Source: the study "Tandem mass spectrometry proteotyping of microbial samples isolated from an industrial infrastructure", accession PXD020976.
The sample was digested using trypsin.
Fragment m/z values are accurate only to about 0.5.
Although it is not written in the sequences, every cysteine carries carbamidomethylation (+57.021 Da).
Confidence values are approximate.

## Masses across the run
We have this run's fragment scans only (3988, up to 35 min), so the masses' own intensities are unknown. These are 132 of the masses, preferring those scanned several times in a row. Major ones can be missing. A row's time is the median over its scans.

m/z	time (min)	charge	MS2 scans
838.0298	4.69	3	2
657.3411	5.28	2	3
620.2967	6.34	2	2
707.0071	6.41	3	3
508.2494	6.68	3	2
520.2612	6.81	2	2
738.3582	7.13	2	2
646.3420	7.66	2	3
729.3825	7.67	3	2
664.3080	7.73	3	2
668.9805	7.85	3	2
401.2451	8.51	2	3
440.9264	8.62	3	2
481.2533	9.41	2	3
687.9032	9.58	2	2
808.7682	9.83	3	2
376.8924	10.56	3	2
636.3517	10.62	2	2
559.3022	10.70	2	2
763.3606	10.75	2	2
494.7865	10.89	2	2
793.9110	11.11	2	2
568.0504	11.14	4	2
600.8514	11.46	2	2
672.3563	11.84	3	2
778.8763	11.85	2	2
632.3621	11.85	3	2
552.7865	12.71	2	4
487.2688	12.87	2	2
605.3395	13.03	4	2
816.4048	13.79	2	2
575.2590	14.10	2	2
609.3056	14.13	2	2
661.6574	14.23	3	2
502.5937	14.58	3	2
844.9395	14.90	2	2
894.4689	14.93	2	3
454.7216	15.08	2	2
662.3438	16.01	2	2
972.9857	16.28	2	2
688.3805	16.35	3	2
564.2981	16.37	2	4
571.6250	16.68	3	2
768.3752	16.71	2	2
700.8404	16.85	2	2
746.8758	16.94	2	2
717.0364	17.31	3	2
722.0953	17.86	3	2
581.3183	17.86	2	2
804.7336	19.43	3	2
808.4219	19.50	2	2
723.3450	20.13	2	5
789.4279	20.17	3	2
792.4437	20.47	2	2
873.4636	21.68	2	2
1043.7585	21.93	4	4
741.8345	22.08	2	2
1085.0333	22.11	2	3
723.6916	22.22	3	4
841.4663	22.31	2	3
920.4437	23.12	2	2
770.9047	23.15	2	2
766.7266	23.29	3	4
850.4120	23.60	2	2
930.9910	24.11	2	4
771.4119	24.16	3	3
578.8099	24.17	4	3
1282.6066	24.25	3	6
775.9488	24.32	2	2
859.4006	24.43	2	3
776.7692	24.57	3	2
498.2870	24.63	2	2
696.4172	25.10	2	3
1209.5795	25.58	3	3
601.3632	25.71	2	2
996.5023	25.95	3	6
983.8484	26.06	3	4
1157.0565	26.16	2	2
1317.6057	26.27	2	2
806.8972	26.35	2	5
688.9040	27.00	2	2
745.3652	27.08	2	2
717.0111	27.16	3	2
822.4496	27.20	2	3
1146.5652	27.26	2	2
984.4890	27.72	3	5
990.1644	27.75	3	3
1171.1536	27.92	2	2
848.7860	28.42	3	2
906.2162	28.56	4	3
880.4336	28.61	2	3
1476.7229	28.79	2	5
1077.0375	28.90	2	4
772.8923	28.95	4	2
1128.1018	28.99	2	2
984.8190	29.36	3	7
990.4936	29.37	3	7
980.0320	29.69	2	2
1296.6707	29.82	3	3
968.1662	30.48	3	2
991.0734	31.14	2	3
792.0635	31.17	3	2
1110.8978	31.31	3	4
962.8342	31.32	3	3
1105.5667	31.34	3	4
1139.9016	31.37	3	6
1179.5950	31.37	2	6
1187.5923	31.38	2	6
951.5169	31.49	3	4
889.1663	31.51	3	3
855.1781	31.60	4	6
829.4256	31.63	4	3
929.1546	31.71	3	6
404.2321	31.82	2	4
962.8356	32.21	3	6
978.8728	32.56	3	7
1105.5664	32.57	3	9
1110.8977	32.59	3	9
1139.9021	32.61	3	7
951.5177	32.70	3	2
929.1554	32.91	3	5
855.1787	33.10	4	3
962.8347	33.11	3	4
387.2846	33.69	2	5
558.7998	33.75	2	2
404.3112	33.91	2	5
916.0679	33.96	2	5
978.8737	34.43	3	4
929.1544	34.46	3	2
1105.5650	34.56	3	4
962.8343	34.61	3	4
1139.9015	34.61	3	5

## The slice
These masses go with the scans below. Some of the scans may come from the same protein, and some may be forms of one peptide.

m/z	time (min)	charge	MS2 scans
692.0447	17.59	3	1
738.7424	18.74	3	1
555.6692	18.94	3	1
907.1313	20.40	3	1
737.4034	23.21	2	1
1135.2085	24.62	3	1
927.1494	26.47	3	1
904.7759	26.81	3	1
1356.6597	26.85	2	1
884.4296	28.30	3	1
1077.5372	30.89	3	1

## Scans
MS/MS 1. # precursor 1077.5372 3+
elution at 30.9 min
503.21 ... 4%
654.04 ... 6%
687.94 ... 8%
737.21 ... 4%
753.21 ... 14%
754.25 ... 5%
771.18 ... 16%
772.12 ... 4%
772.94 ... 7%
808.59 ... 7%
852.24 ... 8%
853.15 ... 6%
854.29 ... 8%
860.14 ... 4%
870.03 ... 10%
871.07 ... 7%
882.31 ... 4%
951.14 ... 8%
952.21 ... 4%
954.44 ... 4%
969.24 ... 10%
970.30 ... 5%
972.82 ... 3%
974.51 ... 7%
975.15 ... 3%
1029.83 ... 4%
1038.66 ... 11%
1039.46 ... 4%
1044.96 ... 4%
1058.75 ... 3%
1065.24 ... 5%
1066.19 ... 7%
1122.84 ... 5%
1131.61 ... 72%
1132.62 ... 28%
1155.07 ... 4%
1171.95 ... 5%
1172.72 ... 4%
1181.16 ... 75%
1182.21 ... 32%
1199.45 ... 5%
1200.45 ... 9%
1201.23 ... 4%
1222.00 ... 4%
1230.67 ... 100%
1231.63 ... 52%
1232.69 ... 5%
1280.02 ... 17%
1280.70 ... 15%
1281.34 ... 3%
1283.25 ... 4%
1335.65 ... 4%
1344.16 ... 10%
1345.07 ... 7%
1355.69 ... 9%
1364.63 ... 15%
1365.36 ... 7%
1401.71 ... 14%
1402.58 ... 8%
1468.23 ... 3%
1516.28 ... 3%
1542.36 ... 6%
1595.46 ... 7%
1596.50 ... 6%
Peak annotations: 503.21 [y4] | 737.21 [y13²⁺] | 974.51 [y18²⁺] | 1038.66 [y19²⁺] | 1181.16 [y22²⁺] | 1230.67 [y23²⁺] | 1280.02 [y24²⁺] | 1344.16 [y25²⁺] | 1401.71 [y26²⁺] | 771.18 [b7] | 969.24 [b9] | 1364.63 [b26²⁺] | 654.04 [b6-H2O] | 753.21 [b7-H2O] | 852.24 [b8-H2O] | 1355.69 [b26-H2O²⁺] | 870.03 [b8 or b17-H2O²⁺] | 1131.61 [y21²⁺ or y10] | 772.12 [b7+i] | 970.30 [b9+i]
Candidates:
#1 SLDLDQVVVDAQNAFAAVQDNASLENEKAR: 99%
Source protein: Phenylalanine--tRNA ligase alpha subunit (pheS, A0A7X2HMK8, Ralstonia pickettii)

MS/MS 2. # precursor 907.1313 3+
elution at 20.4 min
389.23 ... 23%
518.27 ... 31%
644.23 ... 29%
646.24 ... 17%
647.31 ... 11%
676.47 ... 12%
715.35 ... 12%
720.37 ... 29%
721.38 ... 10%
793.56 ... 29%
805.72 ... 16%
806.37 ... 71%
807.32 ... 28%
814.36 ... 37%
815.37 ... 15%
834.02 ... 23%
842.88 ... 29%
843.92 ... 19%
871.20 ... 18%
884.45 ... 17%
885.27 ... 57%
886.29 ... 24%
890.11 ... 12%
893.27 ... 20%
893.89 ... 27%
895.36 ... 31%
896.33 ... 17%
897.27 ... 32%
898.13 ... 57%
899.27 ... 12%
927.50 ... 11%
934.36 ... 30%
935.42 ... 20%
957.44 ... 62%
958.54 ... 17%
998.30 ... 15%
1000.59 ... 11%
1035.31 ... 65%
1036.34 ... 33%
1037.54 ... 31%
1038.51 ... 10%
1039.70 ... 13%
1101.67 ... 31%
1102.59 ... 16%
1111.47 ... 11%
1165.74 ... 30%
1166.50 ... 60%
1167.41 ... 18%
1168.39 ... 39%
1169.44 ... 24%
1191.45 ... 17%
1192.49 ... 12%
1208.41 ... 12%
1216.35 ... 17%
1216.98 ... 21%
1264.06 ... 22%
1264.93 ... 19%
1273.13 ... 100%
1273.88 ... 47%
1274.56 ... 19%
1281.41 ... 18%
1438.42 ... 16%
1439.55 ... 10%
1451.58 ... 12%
Peak annotations: 389.23 [y3] | 518.27 [y4] | 646.24 [y5] | 806.37 [y6] | 934.36 [y7] | 1035.31 [y8] | 1191.45 [y10] | 1438.42 [y12] | 793.56 [b16²⁺] | 842.88 [b17²⁺] | 893.89 [b18²⁺] | 957.44 [b19²⁺] | 1101.67 [b21²⁺] | 1166.50 [b22²⁺] | 1216.98 [b23²⁺] | 1273.13 [b24²⁺] | 834.02 [b17-H2O²⁺] | 884.45 [b18-H2O²⁺] | 1264.06 [b24-H2O²⁺] | 1111.47 [b11 or y20²⁺] | 807.32 [y6+i] | 935.42 [y7+i] | 1036.34 [y8+i] | 1192.49 [y10+i] | 1439.55 [y12+i]
Candidates:
#1 LKEAGVATEVIAVSCGVTQCQETLR: 99%
Source protein: Electron transfer flavoprotein subunit beta (etfB_1, A0A2P4RIU7, Ralstonia pickettii)

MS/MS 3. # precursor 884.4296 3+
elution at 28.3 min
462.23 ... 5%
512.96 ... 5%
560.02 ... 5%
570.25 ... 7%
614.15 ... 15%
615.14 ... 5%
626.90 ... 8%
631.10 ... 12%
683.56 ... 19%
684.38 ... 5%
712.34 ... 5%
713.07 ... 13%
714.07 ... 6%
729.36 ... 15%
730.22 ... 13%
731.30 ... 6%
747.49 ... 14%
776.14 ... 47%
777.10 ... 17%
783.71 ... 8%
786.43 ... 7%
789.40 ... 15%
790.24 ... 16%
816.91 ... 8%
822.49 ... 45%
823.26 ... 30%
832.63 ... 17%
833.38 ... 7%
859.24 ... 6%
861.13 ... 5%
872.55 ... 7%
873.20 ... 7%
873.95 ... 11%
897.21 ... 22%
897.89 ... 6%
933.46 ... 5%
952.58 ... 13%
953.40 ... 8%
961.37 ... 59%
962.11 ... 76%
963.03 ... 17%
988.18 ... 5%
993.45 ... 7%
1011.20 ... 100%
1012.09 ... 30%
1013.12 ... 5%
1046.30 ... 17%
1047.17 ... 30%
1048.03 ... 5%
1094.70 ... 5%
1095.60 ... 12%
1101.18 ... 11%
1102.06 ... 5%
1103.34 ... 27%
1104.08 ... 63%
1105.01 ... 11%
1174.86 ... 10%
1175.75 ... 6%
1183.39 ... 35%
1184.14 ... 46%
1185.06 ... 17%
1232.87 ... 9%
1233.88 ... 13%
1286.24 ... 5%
Peak annotations: 462.23 [y4] | 729.36 [y7] | 786.43 [y8] | 512.96 [y10²⁺] | 570.25 [y11²⁺] | 626.90 [y12²⁺] | 683.56 [y13²⁺] | 747.49 [y14²⁺] | 776.14 [y15²⁺] | 832.63 [y16²⁺] | 897.21 [y17²⁺] | 961.37 [y18²⁺] | 1011.20 [y19²⁺] | 1183.39 [y22²⁺] | 789.40 [y22³⁺] | 822.49 [y23³⁺] | 560.02 [b5] | 631.10 [b6] | 859.24 [b8] | 933.46 [b17²⁺] | 1095.60 [b21²⁺] | 952.58 [y18-H2O²⁺] | 873.95 [b16-H2O²⁺] | 614.15 [b6-NH3 or y6-H2O] | 1174.86 [b23²⁺ or y22-H2O²⁺]
Candidates:
#1 ADVCNAVEELGQLLDHTGPVAASER: 99%
Source protein: Biodegradative arginine decarboxylase (adiA, A0ABN9I030, Ralstonia pickettii)

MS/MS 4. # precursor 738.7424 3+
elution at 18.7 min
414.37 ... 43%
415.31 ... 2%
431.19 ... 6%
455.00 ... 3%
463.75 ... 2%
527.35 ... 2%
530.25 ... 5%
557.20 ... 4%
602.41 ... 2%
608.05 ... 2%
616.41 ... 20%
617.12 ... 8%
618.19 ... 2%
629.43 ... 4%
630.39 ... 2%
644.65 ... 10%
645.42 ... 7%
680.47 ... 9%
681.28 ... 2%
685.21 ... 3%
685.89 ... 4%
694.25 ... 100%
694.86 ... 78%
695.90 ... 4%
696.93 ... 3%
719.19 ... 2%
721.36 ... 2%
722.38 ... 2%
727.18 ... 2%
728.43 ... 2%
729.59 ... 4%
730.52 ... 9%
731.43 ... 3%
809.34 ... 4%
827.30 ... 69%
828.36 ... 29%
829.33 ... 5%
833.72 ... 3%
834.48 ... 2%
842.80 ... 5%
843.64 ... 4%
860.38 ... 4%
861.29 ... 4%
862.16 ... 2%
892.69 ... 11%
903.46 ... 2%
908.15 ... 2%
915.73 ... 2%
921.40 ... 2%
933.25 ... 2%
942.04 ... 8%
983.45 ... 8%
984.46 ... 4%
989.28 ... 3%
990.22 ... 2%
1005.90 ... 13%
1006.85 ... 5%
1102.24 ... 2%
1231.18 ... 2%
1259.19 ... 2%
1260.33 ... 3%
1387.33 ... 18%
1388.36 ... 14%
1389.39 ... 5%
Peak annotations: 431.19 [y4] | 530.25 [y5] | 629.43 [y6] | 730.52 [y7] | 827.30 [y8] | 414.37 [y8²⁺] | 983.45 [y10] | 861.29 [b8] | 989.28 [b9] | 616.41 [b11²⁺] | 644.65 [b12²⁺] | 1387.33 [b13] | 694.25 [b13²⁺] | 842.80 [b16²⁺] | 892.69 [b17²⁺] | 942.04 [b18²⁺] | 1005.90 [b19²⁺] | 809.34 [y8-H2O] | 731.43 [y7+i] | 828.36 [y8+i] | 862.16 [b8+i] | 984.46 [y10+i] | 990.22 [b9+i] | 1388.36 [b13+i]
Candidates:
#1 AAQLADQYKIEGVPTVVVQGK: 99%
Source protein: Thiol:disulfide interchange protein (C0Q88_03435, A0A1C0XCN7, Ralstonia pickettii)

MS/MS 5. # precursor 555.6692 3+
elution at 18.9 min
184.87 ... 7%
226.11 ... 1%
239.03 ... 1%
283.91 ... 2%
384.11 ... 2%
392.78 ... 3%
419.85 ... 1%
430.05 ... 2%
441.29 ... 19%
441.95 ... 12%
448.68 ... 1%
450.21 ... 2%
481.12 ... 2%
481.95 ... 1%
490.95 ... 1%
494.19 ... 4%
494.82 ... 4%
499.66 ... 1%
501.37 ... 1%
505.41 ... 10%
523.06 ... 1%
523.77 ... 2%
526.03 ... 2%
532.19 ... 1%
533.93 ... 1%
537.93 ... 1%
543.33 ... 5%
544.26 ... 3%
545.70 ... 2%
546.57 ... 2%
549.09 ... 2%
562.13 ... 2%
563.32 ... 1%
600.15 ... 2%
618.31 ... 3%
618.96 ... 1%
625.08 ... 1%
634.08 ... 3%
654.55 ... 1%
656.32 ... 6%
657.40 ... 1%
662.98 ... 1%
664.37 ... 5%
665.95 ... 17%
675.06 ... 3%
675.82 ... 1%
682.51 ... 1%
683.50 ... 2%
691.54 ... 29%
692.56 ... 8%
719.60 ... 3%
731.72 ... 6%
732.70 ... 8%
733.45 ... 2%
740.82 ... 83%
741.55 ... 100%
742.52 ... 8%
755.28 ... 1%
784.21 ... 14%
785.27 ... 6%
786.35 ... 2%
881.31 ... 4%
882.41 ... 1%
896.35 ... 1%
Peak annotations: 430.05 [y4] | 543.33 [y5] | 691.54 [y12²⁺] | 740.82 [y13²⁺] | 184.87 [b2] | 784.21 [b7] | 618.31 [b11²⁺] | 675.06 [b12²⁺] | 665.95 [b12-H2O²⁺] | 441.29 [y8²⁺ or b8²⁺] | 505.41 [y9²⁺ or b9²⁺] | 785.27 [b7+i]
Candidates:
#1 ALVDKEQPQLIILGK: 99%
Source protein: Electron transfer flavoprotein subunit beta (etfB_1, A0A2P4RIU7, Ralstonia pickettii)

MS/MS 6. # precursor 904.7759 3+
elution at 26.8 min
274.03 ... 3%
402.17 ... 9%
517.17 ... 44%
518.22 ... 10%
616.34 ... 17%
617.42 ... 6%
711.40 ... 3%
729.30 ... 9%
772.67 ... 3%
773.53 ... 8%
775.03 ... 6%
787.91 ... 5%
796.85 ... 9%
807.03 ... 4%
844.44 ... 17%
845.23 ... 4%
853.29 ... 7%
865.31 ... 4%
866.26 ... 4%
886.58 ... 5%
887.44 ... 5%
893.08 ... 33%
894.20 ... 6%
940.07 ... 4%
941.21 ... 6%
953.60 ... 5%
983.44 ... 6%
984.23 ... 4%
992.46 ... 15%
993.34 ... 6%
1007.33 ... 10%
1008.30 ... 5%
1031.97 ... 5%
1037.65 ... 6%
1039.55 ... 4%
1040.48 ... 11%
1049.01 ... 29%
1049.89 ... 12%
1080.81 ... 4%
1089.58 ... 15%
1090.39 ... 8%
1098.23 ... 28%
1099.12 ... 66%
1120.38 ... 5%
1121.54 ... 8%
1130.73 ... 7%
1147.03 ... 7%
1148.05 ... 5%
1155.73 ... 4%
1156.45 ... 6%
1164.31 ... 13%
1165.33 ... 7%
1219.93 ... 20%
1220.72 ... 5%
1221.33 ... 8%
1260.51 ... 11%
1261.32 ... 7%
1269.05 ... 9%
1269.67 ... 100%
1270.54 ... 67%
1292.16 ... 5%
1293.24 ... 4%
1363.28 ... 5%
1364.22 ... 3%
Peak annotations: 274.03 [y2] | 402.17 [y3] | 517.17 [y4] | 616.34 [y5] | 729.30 [y6] | 1007.33 [y8] | 1120.38 [y9] | 775.03 [y14²⁺] | 953.60 [y18²⁺] | 807.03 [b8] | 1164.31 [b12] | 1363.28 [b15] | 796.85 [b17²⁺] | 853.29 [b18²⁺] | 992.46 [b20²⁺] | 1049.01 [b21²⁺] | 1098.23 [b22²⁺] | 1219.93 [b24²⁺] | 1269.67 [b25²⁺] | 844.44 [b18-H2O²⁺] | 983.44 [b20-H2O²⁺] | 1089.58 [b22-H2O²⁺] | 1260.51 [b25-H2O²⁺] | 1040.48 [b21-H2O²⁺ or b21-NH3²⁺] | 518.22 [y4+i] | 617.42 [y5+i] | 1008.30 [y8+i] | 1165.33 [b12+i] | 1364.22 [b15+i]
Candidates:
#1 YTTSPADAGSNVGAAQTLDYLVDQVR: 99%
Source protein: Thiol:disulfide interchange protein (C0Q88_03435, A0A1C0XCN7, Ralstonia pickettii)

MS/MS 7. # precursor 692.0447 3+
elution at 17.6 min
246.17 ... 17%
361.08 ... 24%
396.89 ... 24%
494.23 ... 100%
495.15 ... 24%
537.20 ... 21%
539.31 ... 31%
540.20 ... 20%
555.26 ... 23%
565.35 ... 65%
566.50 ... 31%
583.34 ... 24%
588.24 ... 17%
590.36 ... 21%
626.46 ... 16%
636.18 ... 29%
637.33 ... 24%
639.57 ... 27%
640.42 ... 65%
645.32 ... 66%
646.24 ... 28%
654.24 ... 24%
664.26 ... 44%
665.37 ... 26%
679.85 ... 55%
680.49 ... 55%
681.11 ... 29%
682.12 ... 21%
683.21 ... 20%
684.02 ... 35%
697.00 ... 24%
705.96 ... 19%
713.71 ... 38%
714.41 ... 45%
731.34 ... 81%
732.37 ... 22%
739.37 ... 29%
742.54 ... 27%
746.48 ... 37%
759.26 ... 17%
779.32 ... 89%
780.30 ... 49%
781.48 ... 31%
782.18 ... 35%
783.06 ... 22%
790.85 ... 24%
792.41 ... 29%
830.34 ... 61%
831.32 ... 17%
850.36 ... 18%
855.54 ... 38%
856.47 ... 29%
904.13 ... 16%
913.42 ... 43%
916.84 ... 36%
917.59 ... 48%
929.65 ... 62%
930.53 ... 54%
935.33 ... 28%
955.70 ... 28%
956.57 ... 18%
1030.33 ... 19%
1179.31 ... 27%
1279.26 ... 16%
Peak annotations: 494.23 [y4] | 565.35 [y5] | 664.26 [y6] | 779.32 [y7] | 935.33 [y9] | 759.26 [y14²⁺] | 916.84 [y17²⁺] | 705.96 [b13²⁺] | 790.85 [b15²⁺] | 697.00 [b13-H2O²⁺] | 746.48 [b14-H2O²⁺] | 495.15 [y4+i] | 566.50 [y5+i] | 780.30 [y7+i]
Candidates:
#1 QLDTVKPEDLGVDVAPHLK: 99%
Source protein: Electron transfer flavoprotein subunit beta (etfB_1, A0A2P4RIU7, Ralstonia pickettii)

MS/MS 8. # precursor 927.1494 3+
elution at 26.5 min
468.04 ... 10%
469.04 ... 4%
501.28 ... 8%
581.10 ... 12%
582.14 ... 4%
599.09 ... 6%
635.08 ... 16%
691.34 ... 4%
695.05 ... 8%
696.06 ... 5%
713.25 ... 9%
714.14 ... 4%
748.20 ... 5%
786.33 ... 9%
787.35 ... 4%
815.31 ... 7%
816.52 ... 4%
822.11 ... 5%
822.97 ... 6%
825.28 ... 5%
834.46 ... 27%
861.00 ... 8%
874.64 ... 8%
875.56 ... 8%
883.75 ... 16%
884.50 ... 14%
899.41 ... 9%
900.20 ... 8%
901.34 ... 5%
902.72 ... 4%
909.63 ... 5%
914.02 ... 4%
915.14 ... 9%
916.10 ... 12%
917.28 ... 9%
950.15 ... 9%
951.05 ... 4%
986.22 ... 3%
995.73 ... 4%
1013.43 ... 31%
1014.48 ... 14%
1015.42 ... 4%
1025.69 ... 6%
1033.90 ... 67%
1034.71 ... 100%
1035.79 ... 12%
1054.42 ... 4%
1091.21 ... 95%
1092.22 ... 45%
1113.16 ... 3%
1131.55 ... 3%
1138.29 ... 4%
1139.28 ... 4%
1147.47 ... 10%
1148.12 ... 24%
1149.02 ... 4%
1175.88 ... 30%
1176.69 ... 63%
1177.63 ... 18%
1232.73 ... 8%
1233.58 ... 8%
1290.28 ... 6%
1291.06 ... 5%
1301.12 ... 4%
Peak annotations: 815.31 [y7] | 1013.43 [y9] | 950.15 [y17²⁺] | 1033.90 [y19²⁺] | 1091.21 [y20²⁺] | 1147.47 [y21²⁺] | 1175.88 [y22²⁺] | 1232.73 [y23²⁺] | 1290.28 [y24²⁺] | 599.09 [b6] | 713.25 [b7] | 883.75 [b17²⁺] | 468.04 [b5-H2O] | 581.10 [b6-H2O] | 899.41 [y16²⁺ or y8-NH3] | 469.04 [b5-H2O+i] | 582.14 [b6-H2O+i] | 714.14 [b7+i] | 1014.48 [y9+i]
Candidates:
#1 EADLGLNPATMGDIIRVPTPALTEER: 99%
Source protein: Ribosome-recycling factor (frr, B2UB09, Ralstonia pickettii)

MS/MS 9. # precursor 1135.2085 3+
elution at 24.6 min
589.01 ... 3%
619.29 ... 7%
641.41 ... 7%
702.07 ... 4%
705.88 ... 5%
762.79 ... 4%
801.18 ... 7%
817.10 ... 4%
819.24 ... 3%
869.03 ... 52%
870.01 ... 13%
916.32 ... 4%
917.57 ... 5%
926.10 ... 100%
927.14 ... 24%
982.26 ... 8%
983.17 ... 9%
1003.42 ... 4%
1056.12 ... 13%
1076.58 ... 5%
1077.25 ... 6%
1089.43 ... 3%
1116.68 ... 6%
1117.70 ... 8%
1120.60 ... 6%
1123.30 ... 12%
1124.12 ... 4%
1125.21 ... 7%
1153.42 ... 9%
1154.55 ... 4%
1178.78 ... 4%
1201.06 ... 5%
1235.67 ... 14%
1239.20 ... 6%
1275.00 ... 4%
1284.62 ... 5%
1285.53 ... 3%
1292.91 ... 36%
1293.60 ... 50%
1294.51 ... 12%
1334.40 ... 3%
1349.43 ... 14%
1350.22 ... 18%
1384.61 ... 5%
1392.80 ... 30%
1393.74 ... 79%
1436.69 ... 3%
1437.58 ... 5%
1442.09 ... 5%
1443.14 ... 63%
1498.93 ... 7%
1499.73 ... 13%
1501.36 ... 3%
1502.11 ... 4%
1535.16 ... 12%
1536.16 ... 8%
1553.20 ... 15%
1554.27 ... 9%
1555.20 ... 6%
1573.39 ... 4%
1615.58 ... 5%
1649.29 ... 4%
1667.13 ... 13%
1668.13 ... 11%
Peak annotations: 1153.42 [y10] | 641.41 [y11²⁺] | 705.88 [y12²⁺] | 762.79 [y13²⁺] | 869.03 [y15²⁺] | 926.10 [y16²⁺] | 982.26 [y17²⁺] | 1056.12 [y18²⁺] | 1120.60 [y19²⁺] | 1235.67 [y21²⁺] | 1292.91 [y22²⁺] | 1349.43 [y23²⁺] | 1443.14 [y25²⁺] | 1667.13 [y29²⁺] | 619.29 [b6] | 819.24 [b8] | 1239.20 [b22²⁺] | 916.32 [b9-H2O] | 1392.80 [y24²⁺ or y12-H2O] | 1154.55 [y10+i]
Candidates:
#1 ASTFIVSIDDDEFINPDNEKPEPEAVENLR: 99%
Source protein: Biodegradative arginine decarboxylase (adiA, A0ABN9I030, Ralstonia pickettii)

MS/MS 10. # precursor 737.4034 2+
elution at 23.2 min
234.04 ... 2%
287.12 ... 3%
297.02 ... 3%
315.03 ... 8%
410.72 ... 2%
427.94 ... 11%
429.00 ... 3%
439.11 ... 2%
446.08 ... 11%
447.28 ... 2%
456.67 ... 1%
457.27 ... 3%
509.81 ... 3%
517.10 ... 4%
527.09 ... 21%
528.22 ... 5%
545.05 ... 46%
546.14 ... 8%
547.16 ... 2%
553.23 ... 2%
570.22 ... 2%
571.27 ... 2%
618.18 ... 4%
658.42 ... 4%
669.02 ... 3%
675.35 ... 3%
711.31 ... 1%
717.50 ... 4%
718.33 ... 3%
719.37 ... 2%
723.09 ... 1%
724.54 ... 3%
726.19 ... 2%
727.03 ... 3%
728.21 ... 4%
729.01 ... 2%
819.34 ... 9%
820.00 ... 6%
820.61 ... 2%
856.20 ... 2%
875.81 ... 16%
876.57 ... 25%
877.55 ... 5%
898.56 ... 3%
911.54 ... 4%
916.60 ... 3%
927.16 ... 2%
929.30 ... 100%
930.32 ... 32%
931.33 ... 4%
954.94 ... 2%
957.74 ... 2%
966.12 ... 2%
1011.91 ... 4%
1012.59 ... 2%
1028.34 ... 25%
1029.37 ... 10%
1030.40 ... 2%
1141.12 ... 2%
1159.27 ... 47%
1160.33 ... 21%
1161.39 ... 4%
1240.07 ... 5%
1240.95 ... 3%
Peak annotations: 234.04 [y2] | 618.18 [y6] | 929.30 [y9] | 1159.27 [y11] | 658.42 [y13²⁺] | 315.03 [b4] | 545.05 [b6] | 856.20 [b9] | 927.16 [b10] | 297.02 [b4-H2O] | 427.94 [b5-H2O] | 527.09 [b6-H2O] | 287.12 [a4] | 517.10 [a6] | 446.08 [y4 or b5] | 1028.34 [b11 or y10] | 728.21 [parent-H2O²⁺] | 528.22 [b6-H2O+i] | 546.14 [b6+i] | 930.32 [y9+i] | 1160.33 [y11+i]
Candidates:
#1 SAGVMVPDVATLVSK: 99%
Source protein: Electron transfer flavoprotein subunit beta (etfB_1, A0A2P4RIU7, Ralstonia pickettii)

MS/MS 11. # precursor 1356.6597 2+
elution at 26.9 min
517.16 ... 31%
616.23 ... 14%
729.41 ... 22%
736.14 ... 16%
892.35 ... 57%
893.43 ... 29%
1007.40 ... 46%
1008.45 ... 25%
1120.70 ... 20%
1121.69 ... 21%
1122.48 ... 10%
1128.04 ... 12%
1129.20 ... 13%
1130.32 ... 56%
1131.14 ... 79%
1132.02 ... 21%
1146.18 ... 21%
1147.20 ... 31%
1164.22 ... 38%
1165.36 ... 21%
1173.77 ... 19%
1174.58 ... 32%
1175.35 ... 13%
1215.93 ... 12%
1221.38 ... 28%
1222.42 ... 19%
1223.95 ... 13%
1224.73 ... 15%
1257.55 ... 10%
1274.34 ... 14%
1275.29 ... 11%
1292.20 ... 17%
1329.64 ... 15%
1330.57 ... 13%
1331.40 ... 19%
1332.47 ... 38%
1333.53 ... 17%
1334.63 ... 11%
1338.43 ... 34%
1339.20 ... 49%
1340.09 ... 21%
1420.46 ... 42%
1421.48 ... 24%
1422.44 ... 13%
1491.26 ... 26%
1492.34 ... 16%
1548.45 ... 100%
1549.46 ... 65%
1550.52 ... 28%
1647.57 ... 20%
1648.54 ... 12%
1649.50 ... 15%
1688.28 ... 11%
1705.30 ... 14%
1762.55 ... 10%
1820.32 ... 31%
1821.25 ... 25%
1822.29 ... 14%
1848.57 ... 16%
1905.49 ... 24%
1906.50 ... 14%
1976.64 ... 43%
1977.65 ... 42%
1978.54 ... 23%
The same neutral mass as scan 6, at another charge and at about the same time. Shared peaks include scan 6's b12, y4, y5, y6 and y8.
Peak annotations: 517.16 [y4] | 616.23 [y5] | 729.41 [y6] | 892.35 [y7] | 1007.40 [y8] | 1420.46 [y12] | 1548.45 [y14] | 1647.57 [y15] | 1848.57 [y17] | 1905.49 [y18] | 1976.64 [y19] | 1130.32 [y22²⁺] | 1173.77 [y23²⁺] | 1224.73 [y24²⁺] | 736.14 [b7] | 1164.22 [b12] | 1292.20 [b14] | 1331.40 [y11-H2O] | 1332.47 [y11-NH3] | 1146.18 [b12-H2O] | 1147.20 [b12-NH3] | 1274.34 [b14-H2O] | 1221.38 [y10 or b13] | 893.43 [y7+i] | 1008.45 [y8+i] | 1165.36 [b12+i] | 1333.53 [y11-NH3+i] | 1421.48 [y12+i] | 1549.46 [y14+i] | 1648.54 [y15+i] | 1906.50 [y18+i] | 1977.65 [y19+i]
Candidates:
#1 YTTSPADAGSNVGAAQTLDYLVDQVR: 99%
Source protein: Thiol:disulfide interchange protein (C0Q88_03435, A0A1C0XCN7, Ralstonia pickettii)

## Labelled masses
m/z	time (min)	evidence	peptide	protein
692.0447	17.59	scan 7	QLDTVKPEDLGVDVAPHLK	Electron transfer flavoprotein subunit beta (A0A2P4RIU7)
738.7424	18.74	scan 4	AAQLADQYKIEGVPTVVVQGK	Thiol:disulfide interchange protein (A0A1C0XCN7)
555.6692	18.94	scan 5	ALVDKEQPQLIILGK	Electron transfer flavoprotein subunit beta (A0A2P4RIU7)
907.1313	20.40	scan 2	LKEAGVATEVIAVSCGVTQCQETLR	Electron transfer flavoprotein subunit beta (A0A2P4RIU7)
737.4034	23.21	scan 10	SAGVMVPDVATLVSK	Electron transfer flavoprotein subunit beta (A0A2P4RIU7)
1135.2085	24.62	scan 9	ASTFIVSIDDDEFINPDNEKPEPEAVENLR	adiA
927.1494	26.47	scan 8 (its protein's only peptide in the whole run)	EADLGLNPATMGDIIRVPTPALTEER	frr (rests on one peptide)
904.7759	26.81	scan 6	YTTSPADAGSNVGAAQTLDYLVDQVR	Thiol:disulfide interchange protein (A0A1C0XCN7)
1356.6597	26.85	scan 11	YTTSPADAGSNVGAAQTLDYLVDQVR	Thiol:disulfide interchange protein (A0A1C0XCN7)
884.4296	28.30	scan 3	ADVCNAVEELGQLLDHTGPVAASER	adiA
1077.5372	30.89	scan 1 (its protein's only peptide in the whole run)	SLDLDQVVVDAQNAFAAVQDNASLENEKAR	pheS (rests on one peptide)

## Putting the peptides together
- Scans 2, 5, 7 and 10: 4 peptides of Electron transfer flavoprotein subunit beta (etfB_1, A0A2P4RIU7, Ralstonia pickettii). These scans cover residues 49-73, 103-117, 198-216 and 227-241 of its 249 residues.
- Scans 3 and 9: 2 peptides of Biodegradative arginine decarboxylase (adiA, A0ABN9I030, Ralstonia pickettii). These scans cover residues 57-86 and 200-224 of its 759 residues.
- Scans 4, 6 and 11: 2 peptides of Thiol:disulfide interchange protein (C0Q88_03435, A0A1C0XCN7, Ralstonia pickettii). These scans cover residues 168-214 of its 218 residues.